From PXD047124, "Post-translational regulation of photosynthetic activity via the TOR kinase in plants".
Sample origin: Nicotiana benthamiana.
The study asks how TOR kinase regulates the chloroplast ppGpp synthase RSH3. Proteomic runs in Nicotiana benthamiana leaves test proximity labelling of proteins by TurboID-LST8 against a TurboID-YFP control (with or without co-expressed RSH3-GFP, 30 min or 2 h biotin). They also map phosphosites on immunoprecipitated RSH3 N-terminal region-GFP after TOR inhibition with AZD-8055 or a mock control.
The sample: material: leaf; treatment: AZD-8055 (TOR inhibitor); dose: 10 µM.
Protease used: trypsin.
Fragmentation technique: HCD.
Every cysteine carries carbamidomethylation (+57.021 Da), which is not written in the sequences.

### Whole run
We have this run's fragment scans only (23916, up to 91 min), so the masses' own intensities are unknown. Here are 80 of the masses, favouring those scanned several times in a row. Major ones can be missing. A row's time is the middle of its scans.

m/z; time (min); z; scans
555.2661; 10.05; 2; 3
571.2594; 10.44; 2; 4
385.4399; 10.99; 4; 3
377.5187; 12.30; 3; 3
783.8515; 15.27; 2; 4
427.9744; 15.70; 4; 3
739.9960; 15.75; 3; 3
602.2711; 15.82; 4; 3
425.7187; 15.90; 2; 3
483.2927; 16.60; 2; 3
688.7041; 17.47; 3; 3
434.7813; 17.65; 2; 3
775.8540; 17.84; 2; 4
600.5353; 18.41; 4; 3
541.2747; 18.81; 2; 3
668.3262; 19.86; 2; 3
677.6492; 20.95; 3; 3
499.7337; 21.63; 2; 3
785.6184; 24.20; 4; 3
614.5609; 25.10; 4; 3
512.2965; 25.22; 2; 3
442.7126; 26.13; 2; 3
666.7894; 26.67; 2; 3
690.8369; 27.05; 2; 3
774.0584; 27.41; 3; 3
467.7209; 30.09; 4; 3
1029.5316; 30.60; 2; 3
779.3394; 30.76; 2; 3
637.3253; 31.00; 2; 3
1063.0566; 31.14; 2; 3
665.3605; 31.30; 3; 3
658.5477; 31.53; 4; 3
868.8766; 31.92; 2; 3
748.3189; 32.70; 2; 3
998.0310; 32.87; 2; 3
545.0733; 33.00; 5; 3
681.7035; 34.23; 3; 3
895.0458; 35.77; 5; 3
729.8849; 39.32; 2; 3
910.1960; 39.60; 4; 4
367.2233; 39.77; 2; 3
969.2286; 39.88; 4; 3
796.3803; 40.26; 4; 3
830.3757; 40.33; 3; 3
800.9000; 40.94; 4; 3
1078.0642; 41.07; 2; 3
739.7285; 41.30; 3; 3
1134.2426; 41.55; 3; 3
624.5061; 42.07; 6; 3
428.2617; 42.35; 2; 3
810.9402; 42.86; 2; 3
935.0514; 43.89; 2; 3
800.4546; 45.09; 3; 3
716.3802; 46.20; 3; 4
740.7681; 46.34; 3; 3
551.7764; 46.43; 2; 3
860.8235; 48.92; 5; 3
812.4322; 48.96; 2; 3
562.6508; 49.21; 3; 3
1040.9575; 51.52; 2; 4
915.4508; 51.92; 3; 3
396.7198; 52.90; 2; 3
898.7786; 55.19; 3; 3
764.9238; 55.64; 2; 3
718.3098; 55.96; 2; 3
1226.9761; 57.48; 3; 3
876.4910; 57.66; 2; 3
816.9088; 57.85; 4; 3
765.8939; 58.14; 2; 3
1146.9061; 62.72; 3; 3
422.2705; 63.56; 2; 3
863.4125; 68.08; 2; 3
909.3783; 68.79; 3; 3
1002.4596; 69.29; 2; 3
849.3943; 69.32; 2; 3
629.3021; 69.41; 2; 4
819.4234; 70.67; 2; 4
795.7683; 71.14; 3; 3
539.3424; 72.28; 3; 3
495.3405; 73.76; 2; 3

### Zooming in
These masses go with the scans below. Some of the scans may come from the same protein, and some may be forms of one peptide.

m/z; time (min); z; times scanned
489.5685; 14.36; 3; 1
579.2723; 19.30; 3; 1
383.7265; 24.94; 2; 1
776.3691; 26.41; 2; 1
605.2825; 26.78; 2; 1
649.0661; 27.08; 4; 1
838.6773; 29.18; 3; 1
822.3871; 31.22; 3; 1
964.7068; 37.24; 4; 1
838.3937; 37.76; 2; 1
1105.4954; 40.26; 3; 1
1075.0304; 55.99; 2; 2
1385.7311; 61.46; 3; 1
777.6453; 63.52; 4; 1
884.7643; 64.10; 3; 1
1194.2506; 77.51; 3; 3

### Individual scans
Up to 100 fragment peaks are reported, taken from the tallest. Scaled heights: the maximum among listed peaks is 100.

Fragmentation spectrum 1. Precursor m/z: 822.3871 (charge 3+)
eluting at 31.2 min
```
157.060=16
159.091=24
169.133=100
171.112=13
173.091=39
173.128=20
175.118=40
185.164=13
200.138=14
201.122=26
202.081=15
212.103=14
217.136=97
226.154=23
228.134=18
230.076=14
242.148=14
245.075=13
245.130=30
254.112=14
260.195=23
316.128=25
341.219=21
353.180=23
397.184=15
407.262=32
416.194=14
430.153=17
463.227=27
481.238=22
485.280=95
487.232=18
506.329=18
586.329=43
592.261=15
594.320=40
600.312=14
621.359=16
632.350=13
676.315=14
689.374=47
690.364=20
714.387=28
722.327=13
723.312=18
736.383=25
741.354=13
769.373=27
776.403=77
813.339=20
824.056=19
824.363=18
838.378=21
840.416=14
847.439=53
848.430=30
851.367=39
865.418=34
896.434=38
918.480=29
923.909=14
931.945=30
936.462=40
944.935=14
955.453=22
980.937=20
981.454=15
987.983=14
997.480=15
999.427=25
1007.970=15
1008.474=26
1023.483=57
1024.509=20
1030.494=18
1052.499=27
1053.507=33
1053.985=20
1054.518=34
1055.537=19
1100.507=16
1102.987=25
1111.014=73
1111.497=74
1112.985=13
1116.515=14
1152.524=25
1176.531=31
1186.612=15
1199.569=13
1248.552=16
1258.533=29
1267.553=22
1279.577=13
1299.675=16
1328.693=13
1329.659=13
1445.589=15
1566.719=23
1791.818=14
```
Annotated peaks:
- 260.195: y(2)
- 407.262: y(3)
- 506.329: y(4)
- 621.359: y(5)
- 736.383: y(6)
- 865.418: y(7)
- 936.462: y(8)
- 1023.483: y(9)
- 1152.524: y(10)
- 1267.553: y(11)
- 1566.719: y(14)
- 896.434: y(16)++
- 931.945: y(17)++
- 1053.985: y(19)++
- 1111.014: y(20)++
- 1176.531: y(21)++
- 245.130: b(2)
- 217.136: a(2)
- 430.153: int(NDEA)
Top candidate: IMNDEAPKGELDESAEDDVFLK
Match confidence: very high, 99%
Next best: none close
From: DNA-directed RNA polymerase subunit (LOC104226138, A0A1U7WNT2, Nicotiana sylvestris)

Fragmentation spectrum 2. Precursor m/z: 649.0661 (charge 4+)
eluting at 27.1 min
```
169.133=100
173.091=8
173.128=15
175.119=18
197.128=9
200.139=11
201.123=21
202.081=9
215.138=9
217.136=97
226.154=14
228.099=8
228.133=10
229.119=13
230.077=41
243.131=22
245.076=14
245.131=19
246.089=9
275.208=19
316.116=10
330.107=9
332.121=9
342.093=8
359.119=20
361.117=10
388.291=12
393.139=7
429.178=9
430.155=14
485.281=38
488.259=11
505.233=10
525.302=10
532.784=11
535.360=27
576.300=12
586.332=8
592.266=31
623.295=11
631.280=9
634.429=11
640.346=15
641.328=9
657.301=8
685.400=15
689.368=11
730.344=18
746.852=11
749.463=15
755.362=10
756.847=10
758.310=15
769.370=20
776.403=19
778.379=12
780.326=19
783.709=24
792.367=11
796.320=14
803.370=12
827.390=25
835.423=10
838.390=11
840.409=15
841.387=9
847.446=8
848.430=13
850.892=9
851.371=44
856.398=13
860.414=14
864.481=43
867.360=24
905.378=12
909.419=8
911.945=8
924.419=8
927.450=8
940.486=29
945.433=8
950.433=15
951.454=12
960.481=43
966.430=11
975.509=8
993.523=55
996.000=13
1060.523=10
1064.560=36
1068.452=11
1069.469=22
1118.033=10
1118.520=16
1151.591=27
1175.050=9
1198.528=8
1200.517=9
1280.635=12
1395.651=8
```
Against scan 1, this peptide measures about 128.10 Da heavier. Shared peaks include that scan's b(2). Shifted by that mass: scan 1's y(2) to 388.291 (y(3) here), y(3) to 535.360 (y(4) here), y(4) to 634.429 (y(5) here), y(6) to 864.481 (y(7) here), y(7) to 993.523 (y(8) here).
Annotated peaks:
- 275.208: y(2)
- 388.291: y(3)
- 535.360: y(4)
- 634.429: y(5)
- 864.481: y(7)
- 993.523: y(8)
- 1064.560: y(9)
- 532.784: y(9)++
- 1151.591: y(10)
- 576.300: y(10)++
- 1280.635: y(11)
- 1395.651: y(12)
- 960.481: y(17)++
- 996.000: y(18)++
- 1060.523: y(19)++
- 1118.033: y(20)++
- 1175.050: y(21)++
- 783.709: y(21)+++
- 827.390: y(22)+++
- 245.131: b(2)
- 657.301: b(12)++
- 847.446: y(7)-NH3
- 975.509: y(8)-H2O
- 488.259: y(8)-H2O++
- 217.136: a(2)
- 316.116: int(DEA)
- 359.119: int(NDE)
- 361.117: int(MND)
- 430.155: int(NDEA)
- 525.302: int(PKGEL)
Top candidate: IMNDEAPKGELDESAEDDVFLKK
Match confidence: very high, 99%
Next best: none close
From: DNA-directed RNA polymerase subunit (LOC104226138, A0A1U7WNT2, Nicotiana sylvestris)

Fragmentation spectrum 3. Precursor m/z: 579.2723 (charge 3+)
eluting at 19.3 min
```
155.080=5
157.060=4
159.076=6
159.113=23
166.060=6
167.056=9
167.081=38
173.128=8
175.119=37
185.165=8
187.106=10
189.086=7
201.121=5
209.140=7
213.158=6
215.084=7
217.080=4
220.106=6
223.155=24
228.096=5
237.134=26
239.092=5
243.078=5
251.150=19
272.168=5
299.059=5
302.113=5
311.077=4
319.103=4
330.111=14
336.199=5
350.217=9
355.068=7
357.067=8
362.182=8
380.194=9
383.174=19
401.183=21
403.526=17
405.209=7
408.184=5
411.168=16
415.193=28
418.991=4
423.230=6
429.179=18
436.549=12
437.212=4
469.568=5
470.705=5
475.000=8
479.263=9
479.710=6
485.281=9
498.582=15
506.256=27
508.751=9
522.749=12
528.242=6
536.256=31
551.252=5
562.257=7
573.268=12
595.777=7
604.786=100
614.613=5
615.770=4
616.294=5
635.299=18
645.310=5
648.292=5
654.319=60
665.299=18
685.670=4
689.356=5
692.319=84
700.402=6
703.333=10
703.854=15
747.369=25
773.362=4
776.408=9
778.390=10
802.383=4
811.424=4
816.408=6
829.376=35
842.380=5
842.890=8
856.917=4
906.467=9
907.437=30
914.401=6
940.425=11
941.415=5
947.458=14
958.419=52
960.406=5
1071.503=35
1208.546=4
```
Annotated peaks:
- 175.119: y(1)
- 405.209: y(3)
- 506.256: y(4)
- 635.299: y(5)
- 692.319: y(6)
- 829.376: y(7)
- 415.193: y(7)++
- 958.419: y(8)
- 479.710: y(8)++
- 1071.503: y(9)
- 536.256: y(9)++
- 604.786: y(10)++
- 654.319: y(11)++
- 703.854: y(12)++
- 469.568: y(12)+++
- 747.369: y(13)++
- 498.582: y(13)+++
- 243.078: b(2)
- 330.111: b(3)
- 429.179: b(4)
- 528.242: b(5)
- 778.390: b(7)
- 907.437: b(8)
- 522.749: b(9)++
- 470.705: y(8)-H2O++
- 595.777: y(10)-H2O++
- 645.310: y(11)-H2O++
- 411.168: b(4)-H2O
- 215.084: a(2)
- 302.113: a(3)
- 401.183: a(4)
- 573.268: p-H2O+++
- 159.113: int(SV-CO)
- 187.106: int(SV)
- 209.140: int(VH-CO)
- 223.155: int(HI-CO)
- 237.134: int(VH)
- 251.150: int(HI)
- 336.199: int(VVH)
- 350.217: int(VHI)
- 362.182: int(HIE-H2O)
- 380.194: int(HIE)
- 437.212: int(IEHG)
- 479.263: int(VHIE)
Top candidate: (-17.03)-QMSVVHIEHGETTER
Match confidence: very high, 99%
Next best: none close
From: DNA-directed RNA polymerase subunit (LOC104226138, A0A1U7WNT2, Nicotiana sylvestris)

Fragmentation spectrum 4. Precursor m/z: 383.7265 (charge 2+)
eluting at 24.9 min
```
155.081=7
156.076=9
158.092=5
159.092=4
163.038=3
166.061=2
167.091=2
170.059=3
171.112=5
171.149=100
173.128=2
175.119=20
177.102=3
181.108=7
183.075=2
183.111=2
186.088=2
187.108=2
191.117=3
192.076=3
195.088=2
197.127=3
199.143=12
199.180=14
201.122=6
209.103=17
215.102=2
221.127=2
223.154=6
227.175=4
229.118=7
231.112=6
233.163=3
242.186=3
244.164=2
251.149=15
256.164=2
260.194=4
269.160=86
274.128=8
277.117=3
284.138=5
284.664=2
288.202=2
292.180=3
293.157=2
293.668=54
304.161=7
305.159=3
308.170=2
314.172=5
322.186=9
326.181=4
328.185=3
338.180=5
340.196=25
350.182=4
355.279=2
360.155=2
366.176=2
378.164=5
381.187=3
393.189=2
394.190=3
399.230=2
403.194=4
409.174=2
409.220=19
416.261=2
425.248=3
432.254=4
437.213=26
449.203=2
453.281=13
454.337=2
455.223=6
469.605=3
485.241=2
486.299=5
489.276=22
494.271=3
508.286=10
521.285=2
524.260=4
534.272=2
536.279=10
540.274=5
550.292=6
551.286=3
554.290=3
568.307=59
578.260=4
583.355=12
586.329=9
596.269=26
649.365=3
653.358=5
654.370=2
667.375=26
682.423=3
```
Annotated peaks:
- 269.160: y(2)
- 340.196: y(3)
- 453.281: y(4)
- 568.307: y(5)
- 667.375: y(6)
- 199.143: b(2)
- 314.172: b(3)
- 251.149: y(2)-H2O
- 322.186: y(3)-H2O
- 550.292: y(5)-H2O
- 649.365: y(6)-H2O
- 171.149: a(2)
- 328.185: int(VDL)
- 437.213: int(DLAH)
Top candidate: VVDLAHL
Match confidence: very high, 98%
Next best: none close
From: Glyceraldehyde-3-phosphate dehydrogenase B, chloroplastic (GAPB, P09044, Nicotiana tabacum)

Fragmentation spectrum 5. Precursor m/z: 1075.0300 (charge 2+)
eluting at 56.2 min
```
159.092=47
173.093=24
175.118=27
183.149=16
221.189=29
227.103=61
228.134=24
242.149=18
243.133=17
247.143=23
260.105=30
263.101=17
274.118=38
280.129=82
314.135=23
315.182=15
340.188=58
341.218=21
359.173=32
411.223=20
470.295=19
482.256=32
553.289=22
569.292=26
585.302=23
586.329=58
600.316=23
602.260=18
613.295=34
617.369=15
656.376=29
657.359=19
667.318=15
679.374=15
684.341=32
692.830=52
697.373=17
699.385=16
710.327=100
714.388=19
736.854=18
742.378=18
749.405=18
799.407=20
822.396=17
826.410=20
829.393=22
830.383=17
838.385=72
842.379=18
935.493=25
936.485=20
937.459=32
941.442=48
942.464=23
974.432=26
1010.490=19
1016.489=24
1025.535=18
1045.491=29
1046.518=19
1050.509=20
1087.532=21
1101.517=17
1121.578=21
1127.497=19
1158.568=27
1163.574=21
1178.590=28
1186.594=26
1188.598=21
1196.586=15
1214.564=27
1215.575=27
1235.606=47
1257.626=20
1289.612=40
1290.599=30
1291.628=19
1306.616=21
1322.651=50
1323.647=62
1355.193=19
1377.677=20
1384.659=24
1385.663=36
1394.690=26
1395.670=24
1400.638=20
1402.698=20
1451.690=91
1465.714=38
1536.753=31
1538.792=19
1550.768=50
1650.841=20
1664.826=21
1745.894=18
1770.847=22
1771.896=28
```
Annotated peaks:
- 280.129: y(2)
- 749.405: y(6)
- 935.493: y(7)
- 1323.647: y(10)
- 1394.690: y(11)
- 1465.714: y(12)
- 1536.753: y(13)
- 274.118: b(2)
- 613.295: b(5)
- 684.341: b(6)
- 826.410: b(8)
- 1214.564: b(11)
- 1400.638: b(12)
- 829.393: b(14)++
- 1770.847: b(15)
- 263.101: y(2)-NH3
- 1306.616: y(10)-NH3
- 1377.677: y(11)-NH3
- 585.302: a(5)
- 314.135: int(SPE)
- 340.188: int(PEL)
- 411.223: int(PELA)
- 470.295: int(KEIV)
- 159.092: W immonium
- 1215.575: b(11) isotope
Top candidate: WSPELAAACEVWKEIVFN
Match confidence: very high, 99%
Next best: none close
From: Ribulose bisphosphate carboxylase large chain (rbcL, Q3C1J4, Nicotiana sylvestris)

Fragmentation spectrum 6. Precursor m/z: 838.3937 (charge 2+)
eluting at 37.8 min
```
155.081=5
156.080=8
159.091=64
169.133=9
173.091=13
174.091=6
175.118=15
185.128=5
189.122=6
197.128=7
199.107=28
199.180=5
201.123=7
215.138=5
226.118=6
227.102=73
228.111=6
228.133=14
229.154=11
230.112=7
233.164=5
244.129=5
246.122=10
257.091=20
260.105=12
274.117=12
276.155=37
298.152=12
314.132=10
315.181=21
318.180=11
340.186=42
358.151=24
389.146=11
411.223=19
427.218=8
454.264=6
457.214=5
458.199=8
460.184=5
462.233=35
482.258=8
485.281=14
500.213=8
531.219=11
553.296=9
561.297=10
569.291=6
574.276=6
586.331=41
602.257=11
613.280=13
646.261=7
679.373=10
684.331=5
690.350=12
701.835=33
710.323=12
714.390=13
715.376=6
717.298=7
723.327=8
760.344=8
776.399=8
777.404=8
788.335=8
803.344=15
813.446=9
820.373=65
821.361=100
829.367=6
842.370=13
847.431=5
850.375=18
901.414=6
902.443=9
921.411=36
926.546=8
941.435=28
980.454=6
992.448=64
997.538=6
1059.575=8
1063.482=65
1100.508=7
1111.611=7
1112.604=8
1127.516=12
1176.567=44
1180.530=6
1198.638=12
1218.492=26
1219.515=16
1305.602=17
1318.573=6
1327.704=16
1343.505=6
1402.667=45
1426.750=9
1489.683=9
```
Against scan 5, the neutral mass is about 473.27 Da lighter. The peaks in common include that scan's b(2) and b(6). Moved by the same mass: scan 5's y(10) to 850.375 (y(6) here), y(11) to 921.411 (y(7) here), y(12) to 992.448 (y(8) here), y(13) to 1063.482 (y(9) here).
Annotated peaks:
- 276.155: y(2)
- 462.233: y(3)
- 561.297: y(4)
- 690.350: y(5)
- 850.375: y(6)
- 921.411: y(7)
- 992.448: y(8)
- 1063.482: y(9)
- 1176.567: y(10)
- 1305.602: y(11)
- 1402.667: y(12)
- 701.835: y(12)++
- 1489.683: y(13)
- 274.117: b(2)
- 500.213: b(4)
- 684.331: b(6)
- 246.122: a(2)
- 314.132: int(SPE)
- 340.186: int(PEL)
- 389.146: int(CEV)
- 411.223: int(PELA)
- 427.218: int(SPEL)
- 460.184: int(ACEV)
- 482.258: int(PELAA)
- 553.296: int(PELAAA)
- 159.091: W immonium
Top candidate: WSPELAAACEVWKE
Match confidence: very high, 99%
Next best: none close
From: Ribulose bisphosphate carboxylase large chain (rbcL, Q3C1J4, Nicotiana sylvestris)

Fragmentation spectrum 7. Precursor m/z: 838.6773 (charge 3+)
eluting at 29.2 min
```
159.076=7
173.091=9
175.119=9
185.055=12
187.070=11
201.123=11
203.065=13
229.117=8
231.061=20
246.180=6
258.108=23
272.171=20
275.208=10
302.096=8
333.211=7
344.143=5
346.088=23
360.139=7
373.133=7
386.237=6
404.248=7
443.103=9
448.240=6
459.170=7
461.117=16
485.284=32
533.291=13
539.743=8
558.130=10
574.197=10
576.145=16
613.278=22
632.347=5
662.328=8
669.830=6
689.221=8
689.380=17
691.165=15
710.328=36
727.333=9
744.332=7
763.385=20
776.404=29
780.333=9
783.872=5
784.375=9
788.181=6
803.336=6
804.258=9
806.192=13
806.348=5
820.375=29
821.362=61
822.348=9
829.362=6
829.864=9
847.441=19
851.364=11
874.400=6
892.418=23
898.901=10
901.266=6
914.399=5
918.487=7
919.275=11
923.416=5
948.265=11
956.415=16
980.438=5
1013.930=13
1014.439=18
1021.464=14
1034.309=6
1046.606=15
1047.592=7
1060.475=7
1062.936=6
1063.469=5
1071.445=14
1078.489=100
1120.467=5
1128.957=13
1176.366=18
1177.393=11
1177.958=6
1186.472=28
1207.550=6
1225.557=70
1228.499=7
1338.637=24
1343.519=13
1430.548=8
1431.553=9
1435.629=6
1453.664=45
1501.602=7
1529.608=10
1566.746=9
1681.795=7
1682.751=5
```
Annotated peaks:
- 275.208: y(2)
- 404.248: y(3)
- 533.291: y(4)
- 662.328: y(5)
- 763.385: y(6)
- 892.418: y(7)
- 1021.464: y(8)
- 1078.489: y(9)
- 539.743: y(9)++
- 1225.557: y(10)
- 613.278: y(10)++
- 1338.637: y(11)
- 669.830: y(11)++
- 1453.664: y(12)
- 727.333: y(12)++
- 1566.746: y(13)
- 783.872: y(13)++
- 1681.795: y(14)
- 898.901: y(15)++
- 956.415: y(16)++
- 1013.930: y(17)++
- 1071.445: y(18)++
- 1128.957: y(19)++
- 1186.472: y(20)++
- 258.108: b(3)
- 373.133: b(4)
- 948.265: b(9)
- 1176.366: b(11)
- 386.237: y(3)-H2O
- 874.400: y(7)-H2O
- 1060.475: y(9)-H2O
- 1207.550: y(10)-H2O
- 1062.936: y(18)-NH3++
- 1177.958: y(20)-NH3++
- 159.076: int(AD-CO)
- 187.070: int(AD)
- 201.123: int(DI-CO)
- 203.065: int(DD-CO)
- 229.117: int(DI)
- 231.061: int(DD)
- 302.096: int(ADD)
- 344.143: int(DDI)
- 346.088: int(DDD)
- 360.139: int(EET)
- 459.170: int(DDDI)
- 461.117: int(DDDD)
- 784.375: y(13)++ isotope
- 1014.439: y(17)++ isotope
Top candidate: AADDDDDDDIDLFGEETEEEKK
Match confidence: very high, 99%
Next best: none close
From: Elongation factor 1-beta (LOC107759618, A0A1S3WZX1, Nicotiana tabacum)

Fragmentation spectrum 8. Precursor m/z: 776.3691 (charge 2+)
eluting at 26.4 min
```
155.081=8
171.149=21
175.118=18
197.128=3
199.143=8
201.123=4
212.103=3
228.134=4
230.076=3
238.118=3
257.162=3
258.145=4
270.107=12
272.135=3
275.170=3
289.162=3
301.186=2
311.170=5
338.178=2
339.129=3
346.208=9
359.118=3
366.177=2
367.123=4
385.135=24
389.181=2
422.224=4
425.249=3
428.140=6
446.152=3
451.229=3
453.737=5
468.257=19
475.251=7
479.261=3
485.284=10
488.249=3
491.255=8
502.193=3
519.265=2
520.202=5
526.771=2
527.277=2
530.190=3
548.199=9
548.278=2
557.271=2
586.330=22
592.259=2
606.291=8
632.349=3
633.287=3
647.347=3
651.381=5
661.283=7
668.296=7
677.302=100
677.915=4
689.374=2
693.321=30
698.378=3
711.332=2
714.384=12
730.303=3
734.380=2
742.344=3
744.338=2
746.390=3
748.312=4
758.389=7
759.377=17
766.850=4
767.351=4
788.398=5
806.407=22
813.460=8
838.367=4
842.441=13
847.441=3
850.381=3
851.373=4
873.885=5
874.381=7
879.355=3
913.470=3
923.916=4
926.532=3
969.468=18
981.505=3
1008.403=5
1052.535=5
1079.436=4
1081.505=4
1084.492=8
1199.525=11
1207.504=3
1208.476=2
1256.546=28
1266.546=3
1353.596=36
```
Annotated peaks:
- 275.170: y(2)
- 346.208: y(3)
- 475.251: y(4)
- 606.291: y(5)
- 693.321: y(6)
- 806.407: y(7)
- 969.468: y(8)
- 1084.492: y(9)
- 1199.525: y(10)
- 1256.546: y(11)
- 1353.596: y(12)
- 677.302: y(12)++
- 199.143: b(2)
- 257.162: y(2)-H2O
- 258.145: y(2)-NH3
- 788.398: y(7)-H2O
- 668.296: y(12)-H2O++
- 171.149: a(2)
- 155.081: int(PG)
- 197.128: int(VP)
- 201.123: int(LS)
- 270.107: int(PGD)
- 385.135: int(PGDD)
- 548.199: int(PGDDY)
- 661.283: int(PGDDYL)
Top candidate: VVPGDDYLSMEAQK
Match confidence: very high, 99%
Next best: none close
From: DNA-directed RNA polymerase subunit (LOC104226138, A0A1U7WNT2, Nicotiana sylvestris)

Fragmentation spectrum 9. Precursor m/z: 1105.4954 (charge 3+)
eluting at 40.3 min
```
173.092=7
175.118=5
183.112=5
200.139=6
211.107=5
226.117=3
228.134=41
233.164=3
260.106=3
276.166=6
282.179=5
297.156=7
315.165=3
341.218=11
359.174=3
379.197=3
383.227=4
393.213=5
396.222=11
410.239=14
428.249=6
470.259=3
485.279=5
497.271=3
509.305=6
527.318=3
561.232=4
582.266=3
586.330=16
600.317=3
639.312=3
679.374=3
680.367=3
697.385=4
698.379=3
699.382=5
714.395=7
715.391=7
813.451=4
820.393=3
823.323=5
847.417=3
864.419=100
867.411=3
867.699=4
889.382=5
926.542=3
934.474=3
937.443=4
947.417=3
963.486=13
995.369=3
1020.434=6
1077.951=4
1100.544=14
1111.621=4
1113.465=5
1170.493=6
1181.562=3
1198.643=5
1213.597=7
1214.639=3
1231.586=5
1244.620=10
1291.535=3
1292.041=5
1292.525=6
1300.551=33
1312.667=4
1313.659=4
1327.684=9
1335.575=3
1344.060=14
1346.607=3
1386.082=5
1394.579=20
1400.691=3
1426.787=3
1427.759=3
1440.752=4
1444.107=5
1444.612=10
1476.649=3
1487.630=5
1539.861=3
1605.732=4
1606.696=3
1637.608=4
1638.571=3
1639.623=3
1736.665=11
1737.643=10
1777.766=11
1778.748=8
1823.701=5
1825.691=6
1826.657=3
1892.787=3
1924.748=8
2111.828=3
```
Annotated peaks:
- 175.118: y(1)
- 276.166: y(2)
- 639.312: y(5)
- 864.419: y(7)
- 963.486: y(8)
- 1100.544: y(9)
- 1231.586: y(10)
- 1777.766: y(15)
- 889.382: y(15)++
- 1892.787: y(16)
- 1020.434: y(17)++
- 1077.951: y(18)++
- 1113.465: y(19)++
- 1170.493: y(20)++
- 1300.551: y(22)++
- 1344.060: y(23)++
- 1394.579: y(24)++
- 1444.107: y(25)++
- 1487.630: y(26)++
- 228.134: b(2)
- 341.218: b(3)
- 428.249: b(4)
- 527.318: b(5)
- 715.391: b(7)
- 1291.535: y(22)-H2O++
- 1292.041: y(22)-NH3++
- 1386.082: y(24)-NH3++
- 211.107: b(2)-NH3
- 410.239: b(4)-H2O
- 509.305: b(5)-H2O
- 697.385: b(7)-H2O
- 698.379: b(7)-NH3
- 200.139: a(2)
- 226.117: int(PQ)
- 297.156: int(NLS-H2O)
- 315.165: int(NLS)
- 561.232: int(PYNAD)
- 1444.612: y(25)++ isotope
Top candidate: LNLSVTSPYNADFDGDEMNMHVPQSFETR
Match confidence: very high, 99%
Next best: none close
From: DNA-directed RNA polymerase subunit (LOC104226138, A0A1U7WNT2, Nicotiana sylvestris)

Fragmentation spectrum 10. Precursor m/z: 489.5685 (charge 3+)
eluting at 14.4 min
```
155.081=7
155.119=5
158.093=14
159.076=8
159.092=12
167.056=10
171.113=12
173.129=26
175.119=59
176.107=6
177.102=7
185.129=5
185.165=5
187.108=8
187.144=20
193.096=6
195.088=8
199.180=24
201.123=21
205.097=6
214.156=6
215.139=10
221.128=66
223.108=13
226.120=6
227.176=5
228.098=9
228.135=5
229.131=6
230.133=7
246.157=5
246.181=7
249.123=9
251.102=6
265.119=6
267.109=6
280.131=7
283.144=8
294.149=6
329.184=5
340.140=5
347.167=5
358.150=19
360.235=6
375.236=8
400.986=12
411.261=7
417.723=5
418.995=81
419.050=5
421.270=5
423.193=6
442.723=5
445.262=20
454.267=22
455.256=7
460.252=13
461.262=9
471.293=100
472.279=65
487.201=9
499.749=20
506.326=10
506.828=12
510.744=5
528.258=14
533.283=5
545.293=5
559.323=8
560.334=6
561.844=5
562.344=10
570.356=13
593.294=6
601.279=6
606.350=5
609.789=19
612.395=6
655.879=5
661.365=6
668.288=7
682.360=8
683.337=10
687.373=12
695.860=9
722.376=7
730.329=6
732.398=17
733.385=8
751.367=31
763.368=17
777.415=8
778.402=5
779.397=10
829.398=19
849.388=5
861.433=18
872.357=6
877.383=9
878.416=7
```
Annotated peaks:
- 246.181: y(2)
- 560.334: y(5)
- 732.398: y(7)
- 861.433: y(8)
- 499.749: y(9)++
- 528.258: y(10)++
- 609.789: y(11)++
- 683.337: y(12)++
- 249.123: b(2)
- 329.184: y(6)-H2O++
- 601.279: y(11)-NH3++
- 221.128: a(2)
Top candidate: TFYGHEGDVNTVK
Match confidence: very high, 99%
Next best: none close
From: Guanine nucleotide-binding protein subunit beta-1 (P93397, Nicotiana tabacum)

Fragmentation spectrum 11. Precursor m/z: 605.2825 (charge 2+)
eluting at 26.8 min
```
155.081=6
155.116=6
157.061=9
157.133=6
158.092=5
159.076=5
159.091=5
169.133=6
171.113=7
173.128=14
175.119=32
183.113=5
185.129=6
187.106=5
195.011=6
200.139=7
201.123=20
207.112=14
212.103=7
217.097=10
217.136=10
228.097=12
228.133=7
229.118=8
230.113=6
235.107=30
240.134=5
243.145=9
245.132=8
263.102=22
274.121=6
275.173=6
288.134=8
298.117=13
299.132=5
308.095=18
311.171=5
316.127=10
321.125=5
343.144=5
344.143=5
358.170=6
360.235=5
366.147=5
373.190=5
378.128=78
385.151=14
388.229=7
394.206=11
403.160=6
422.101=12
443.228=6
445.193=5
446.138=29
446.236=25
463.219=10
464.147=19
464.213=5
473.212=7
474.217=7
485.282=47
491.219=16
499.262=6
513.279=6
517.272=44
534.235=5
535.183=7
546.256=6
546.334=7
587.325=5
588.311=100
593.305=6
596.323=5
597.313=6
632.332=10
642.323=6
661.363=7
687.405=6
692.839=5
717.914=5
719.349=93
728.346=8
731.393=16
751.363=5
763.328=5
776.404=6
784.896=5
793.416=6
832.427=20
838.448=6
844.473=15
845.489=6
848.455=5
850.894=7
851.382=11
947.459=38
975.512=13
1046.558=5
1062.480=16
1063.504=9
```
Annotated peaks:
- 175.119: y(1)
- 446.236: y(4)
- 517.272: y(5)
- 588.311: y(6)
- 719.349: y(7)
- 832.427: y(8)
- 947.459: y(9)
- 1062.480: y(10)
- 263.102: b(2)
- 378.128: b(3)
- 158.092: y(1)-NH3
- 358.170: y(3)-NH3
- 499.262: y(5)-H2O
- 235.107: a(2)
- 201.123: int(DL-CO)
- 217.136: int(LM-CO)
- 229.118: int(DL)
- 245.132: int(LM)
- 274.121: int(MAA)
- 344.143: int(DDL)
Top candidate: FDDLMAAAAER
Match confidence: very high, 99%
Next best: none close
From: Uncharacterized protein At2g34160-like isoform X1 (LOC104228048, A0A1U7WN78, Nicotiana sylvestris)

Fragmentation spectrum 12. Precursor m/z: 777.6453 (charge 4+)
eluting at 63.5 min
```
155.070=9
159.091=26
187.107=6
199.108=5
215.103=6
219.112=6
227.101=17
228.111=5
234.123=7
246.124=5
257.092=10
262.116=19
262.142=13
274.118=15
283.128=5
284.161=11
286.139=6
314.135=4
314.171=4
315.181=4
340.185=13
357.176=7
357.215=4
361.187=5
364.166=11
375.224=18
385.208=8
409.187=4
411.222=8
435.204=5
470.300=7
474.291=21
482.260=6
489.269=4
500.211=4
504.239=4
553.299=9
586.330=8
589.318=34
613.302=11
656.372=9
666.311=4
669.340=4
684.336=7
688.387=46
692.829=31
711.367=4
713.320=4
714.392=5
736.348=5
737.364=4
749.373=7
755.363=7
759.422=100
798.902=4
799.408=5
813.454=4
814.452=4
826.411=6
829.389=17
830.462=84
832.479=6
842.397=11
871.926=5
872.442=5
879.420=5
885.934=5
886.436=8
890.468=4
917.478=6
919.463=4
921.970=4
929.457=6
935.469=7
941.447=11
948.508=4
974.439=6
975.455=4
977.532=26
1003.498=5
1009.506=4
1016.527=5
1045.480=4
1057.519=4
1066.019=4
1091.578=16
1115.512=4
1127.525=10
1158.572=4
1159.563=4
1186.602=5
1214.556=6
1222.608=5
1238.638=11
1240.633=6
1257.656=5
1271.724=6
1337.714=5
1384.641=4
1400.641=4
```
Relative to scan 5, this peptide measures about 958.51 Da heavier. Shared peaks include that scan's b(2), b(5), b(6), b(8), b(11), b(12) and b(14)++. Moved by the same mass: scan 5's y(2) to 1238.638 (y(11) here).
Annotated peaks:
- 262.142: y(2)
- 375.224: y(3)
- 474.291: y(4)
- 589.318: y(5)
- 688.387: y(6)
- 759.422: y(7)
- 830.462: y(8)
- 977.532: y(9)
- 489.269: y(9)++
- 1091.578: y(10)
- 1238.638: y(11)
- 1337.714: y(12)
- 274.118: b(2)
- 500.211: b(4)
- 613.302: b(5)
- 684.336: b(6)
- 755.363: b(7)
- 826.411: b(8)
- 1214.556: b(11)
- 1400.641: b(12)
- 829.389: b(14)++
- 885.934: b(15)++
- 935.469: b(16)++
- 1066.019: b(18)++
- 357.215: y(3)-H2O
- 737.364: b(7)-H2O
- 1057.519: b(18)-NH3++
- 246.124: a(2)
- 187.107: int(VD-CO)
- 199.108: int(PE-CO)
- 215.103: int(VD)
- 219.112: int(FA)
- 227.101: int(PE)
- 286.139: int(AVD)
- 314.135: int(SPE)
- 314.171: int(ELA)
- 315.181: int(WK)
- 340.185: int(PEL)
- 357.176: int(AAVD)
- 361.187: int(VFN)
- 385.208: int(ELAA)
- 409.187: int(FNF)
- 411.222: int(PELA)
- 470.300: int(KEIV)
- 482.260: int(PELAA)
- 553.299: int(PELAAA)
- 159.091: W immonium
- 886.436: b(15)++ isotope
Top candidate: WSPELAAACEVWKEIVFNFAAVDVLDK
Match confidence: very high, 99%
Next best: none close
From: Ribulose bisphosphate carboxylase large chain (rbcL, Q3C1J4, Nicotiana sylvestris)

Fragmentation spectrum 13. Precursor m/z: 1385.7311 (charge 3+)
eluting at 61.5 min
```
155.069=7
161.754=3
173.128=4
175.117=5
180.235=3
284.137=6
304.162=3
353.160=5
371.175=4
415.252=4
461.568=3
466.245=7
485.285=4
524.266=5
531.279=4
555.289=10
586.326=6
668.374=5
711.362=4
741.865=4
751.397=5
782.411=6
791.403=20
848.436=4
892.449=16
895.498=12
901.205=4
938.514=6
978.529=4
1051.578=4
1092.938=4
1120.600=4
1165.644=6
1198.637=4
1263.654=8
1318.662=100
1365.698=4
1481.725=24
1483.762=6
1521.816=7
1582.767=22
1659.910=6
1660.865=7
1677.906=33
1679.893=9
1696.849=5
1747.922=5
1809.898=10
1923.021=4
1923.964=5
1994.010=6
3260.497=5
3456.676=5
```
Annotated peaks:
- 175.117: y(1)
- 304.162: y(2)
- 531.279: y(4)
- 791.403: y(6)
- 892.449: y(7)
- 1318.662: y(11)
- 1481.725: y(12)
- 1582.767: y(13)
- 848.436: y(14)++
- 1809.898: y(15)
- 1994.010: y(17)
- 415.252: b(4)
- 938.514: b(9)
- 1165.644: b(11)
- 1521.816: b(14)
- 1677.906: b(16)
- 1263.654: b(12)-NH3
- 1659.910: b(16)-H2O
- 1660.865: b(16)-NH3
- 173.128: a(2)
- 284.137: int(PW)
- 555.289: int(PWSIA)
- 668.374: int(PWSIAL)
Top candidate: TVITPDPTINIDQLGVPWSIALNLTYPETVTPYNIER via the M+1 peak
Match confidence: high, 90%
Next best: none close
From: DNA-directed RNA polymerase subunit (LOC104226138, A0A1U7WNT2, Nicotiana sylvestris)

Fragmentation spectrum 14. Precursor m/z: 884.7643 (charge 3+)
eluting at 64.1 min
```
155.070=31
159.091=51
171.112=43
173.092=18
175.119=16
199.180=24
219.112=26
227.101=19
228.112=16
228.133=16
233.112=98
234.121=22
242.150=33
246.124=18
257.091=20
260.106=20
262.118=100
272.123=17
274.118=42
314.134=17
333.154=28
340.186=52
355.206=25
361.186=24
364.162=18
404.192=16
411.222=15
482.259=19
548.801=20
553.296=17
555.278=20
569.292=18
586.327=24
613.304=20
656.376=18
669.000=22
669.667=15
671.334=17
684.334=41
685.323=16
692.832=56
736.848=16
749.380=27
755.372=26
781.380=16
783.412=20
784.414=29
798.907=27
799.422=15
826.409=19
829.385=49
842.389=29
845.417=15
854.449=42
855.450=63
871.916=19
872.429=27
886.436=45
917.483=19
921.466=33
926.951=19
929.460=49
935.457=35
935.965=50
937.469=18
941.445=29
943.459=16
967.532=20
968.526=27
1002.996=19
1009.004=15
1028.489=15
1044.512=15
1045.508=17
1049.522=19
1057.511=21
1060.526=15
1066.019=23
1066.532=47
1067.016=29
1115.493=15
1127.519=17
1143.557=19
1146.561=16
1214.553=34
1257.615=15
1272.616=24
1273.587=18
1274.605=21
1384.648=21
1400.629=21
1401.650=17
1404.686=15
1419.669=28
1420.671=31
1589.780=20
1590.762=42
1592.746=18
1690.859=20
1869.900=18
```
Against scan 12, the neutral mass is about 455.28 Da lighter. Shared peaks include scan 12's b(6), b(7), b(8), b(11), b(12), b(14)++, b(16)++ and b(18)++. Moved by the same mass: scan 12's y(6) to 233.112 (y(2) here).
Annotated peaks:
- 233.112: y(2)
- 274.118: b(2)
- 613.304: b(5)
- 684.334: b(6)
- 755.372: b(7)
- 826.409: b(8)
- 1115.493: b(10)
- 1214.553: b(11)
- 1400.629: b(12)
- 829.385: b(14)++
- 1869.900: b(16)
- 935.457: b(16)++
- 1009.004: b(17)++
- 1066.019: b(18)++
- 926.951: b(16)-NH3++
- 1057.511: b(18)-NH3++
- 246.124: a(2)
- 242.150: int(AAV)
- 314.134: int(SPE)
- 333.154: int(NFA)
- 340.186: int(PEL)
- 361.186: int(VFN)
- 404.192: int(NFAA)
- 411.222: int(PELA)
- 482.259: int(PELAA)
- 553.296: int(PELAAA)
- 159.091: W immonium
- 935.965: b(16)++ isotope
Top candidate: WSPELAAACEVWKEIVFNFAAVD
Match confidence: very high, 99%
Next best: none close
From: Ribulose bisphosphate carboxylase large chain (rbcL, Q3C1J4, Nicotiana sylvestris)

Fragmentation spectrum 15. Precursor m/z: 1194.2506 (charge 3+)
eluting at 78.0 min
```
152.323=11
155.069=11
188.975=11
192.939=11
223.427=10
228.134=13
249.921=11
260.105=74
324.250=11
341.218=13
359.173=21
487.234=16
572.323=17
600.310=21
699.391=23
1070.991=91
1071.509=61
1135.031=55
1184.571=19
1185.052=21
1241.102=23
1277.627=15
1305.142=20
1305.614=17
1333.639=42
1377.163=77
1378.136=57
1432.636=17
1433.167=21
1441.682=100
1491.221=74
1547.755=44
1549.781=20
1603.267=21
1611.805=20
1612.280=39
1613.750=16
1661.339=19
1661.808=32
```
Annotated peaks: no assignments
Top candidate: unidentified

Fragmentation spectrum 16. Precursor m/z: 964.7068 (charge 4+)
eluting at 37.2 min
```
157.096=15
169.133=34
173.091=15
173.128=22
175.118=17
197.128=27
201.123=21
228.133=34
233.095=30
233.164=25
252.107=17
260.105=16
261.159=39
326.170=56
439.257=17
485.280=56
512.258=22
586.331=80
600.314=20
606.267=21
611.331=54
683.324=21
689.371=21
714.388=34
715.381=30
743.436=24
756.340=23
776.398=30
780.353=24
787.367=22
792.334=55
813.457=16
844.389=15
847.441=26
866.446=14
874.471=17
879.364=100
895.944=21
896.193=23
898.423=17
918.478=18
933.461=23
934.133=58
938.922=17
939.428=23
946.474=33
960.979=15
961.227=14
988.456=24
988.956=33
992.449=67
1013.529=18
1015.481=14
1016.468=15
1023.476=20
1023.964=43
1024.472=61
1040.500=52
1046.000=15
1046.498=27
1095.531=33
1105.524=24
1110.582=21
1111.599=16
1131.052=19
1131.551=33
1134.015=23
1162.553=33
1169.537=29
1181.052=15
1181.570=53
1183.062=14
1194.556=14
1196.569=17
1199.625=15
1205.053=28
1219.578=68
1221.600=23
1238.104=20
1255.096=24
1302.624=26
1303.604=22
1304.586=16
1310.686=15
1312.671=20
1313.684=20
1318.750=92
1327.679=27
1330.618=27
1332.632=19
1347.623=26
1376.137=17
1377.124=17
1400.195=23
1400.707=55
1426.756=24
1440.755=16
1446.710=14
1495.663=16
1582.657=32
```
Annotated peaks:
- 606.267: y(6)
- 792.334: y(8)
- 879.364: y(9)
- 992.449: y(10)
- 1105.524: y(11)
- 1162.553: y(12)
- 1219.578: y(13)
- 1347.623: y(14)
- 1446.710: y(15)
- 1302.624: y(27)++
- 1194.556: b(10)
- 938.922: b(17)++
- 988.456: b(18)++
- 1023.964: b(19)++
- 1134.015: b(21)++
- 756.340: b(21)+++
- 1169.537: b(22)++
- 1205.053: b(23)++
- 898.423: b(26)+++
- 1330.618: y(14)-NH3
- 895.944: y(19)-H2O++
- 1332.632: b(12)-H2O
- 228.133: int(GGI)
- 939.428: b(17)++ isotope
- 988.956: b(18)++ isotope
- 1024.472: b(19)++ isotope
Top candidate: DYFDGKEPNKGVNPDEAVAYGAAVQGGILSGEGGDETK via the M+1 peak
Match confidence: high, 90%
Next best: none close
From: Luminal-binding protein 5 (BIP5, Q03685, Nicotiana tabacum) (or a close relative)

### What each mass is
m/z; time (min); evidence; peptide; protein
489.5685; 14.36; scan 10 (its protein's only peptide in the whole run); TFYGHEGDVNTVK; Guanine nucleotide-binding protein subunit beta-1 (P93397) (rests on one peptide)
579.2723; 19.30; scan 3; (-17.03)-QMSVVHIEHGETTER; DNA-directed RNA polymerase subunit (A0A1U7WNT2)
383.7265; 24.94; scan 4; VVDLAHL; GAPB
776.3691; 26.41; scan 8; VVPGDDYLSMEAQK; DNA-directed RNA polymerase subunit (A0A1U7WNT2)
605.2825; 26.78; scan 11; FDDLMAAAAER; Uncharacterized protein At2g34160-like isoform X1 (A0A1U7WN78)
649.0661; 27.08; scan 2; IMNDEAPKGELDESAEDDVFLKK; DNA-directed RNA polymerase subunit (A0A1U7WNT2)
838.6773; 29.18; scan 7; AADDDDDDDIDLFGEETEEEKK; Elongation factor 1-beta (A0A1S3WZX1)
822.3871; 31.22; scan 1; IMNDEAPKGELDESAEDDVFLK; DNA-directed RNA polymerase subunit (A0A1U7WNT2)
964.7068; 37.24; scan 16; DYFDGKEPNKGVNPDEAVAYGAAVQGGILSGEGGDETK via the M+1 peak; BIP5 (or a close relative)
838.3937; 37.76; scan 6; WSPELAAACEVWKE; rbcL
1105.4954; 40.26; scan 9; LNLSVTSPYNADFDGDEMNMHVPQSFETR; DNA-directed RNA polymerase subunit (A0A1U7WNT2)
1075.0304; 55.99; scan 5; WSPELAAACEVWKEIVFN; rbcL
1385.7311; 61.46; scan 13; TVITPDPTINIDQLGVPWSIALNLTYPETVTPYNIER via the M+1 peak; DNA-directed RNA polymerase subunit (A0A1U7WNT2)
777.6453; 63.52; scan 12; WSPELAAACEVWKEIVFNFAAVDVLDK; rbcL
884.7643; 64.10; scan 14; WSPELAAACEVWKEIVFNFAAVD; rbcL
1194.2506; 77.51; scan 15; unassigned; -

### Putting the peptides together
- Scans 1, 2, 3, 8, 9 and 13: 6 peptides of DNA-directed RNA polymerase subunit (LOC104226138, A0A1U7WNT2, Nicotiana sylvestris). These scans cover residues 30-44, 361-397, 483-511, 1018-1031 and 1259-1281 of its 1846 residues.
- Scans 5, 6, 12 and 14: 4 peptides of Ribulose bisphosphate carboxylase large chain (rbcL, Q3C1J4, Nicotiana sylvestris). These scans cover residues 451-477 of its 477 residues.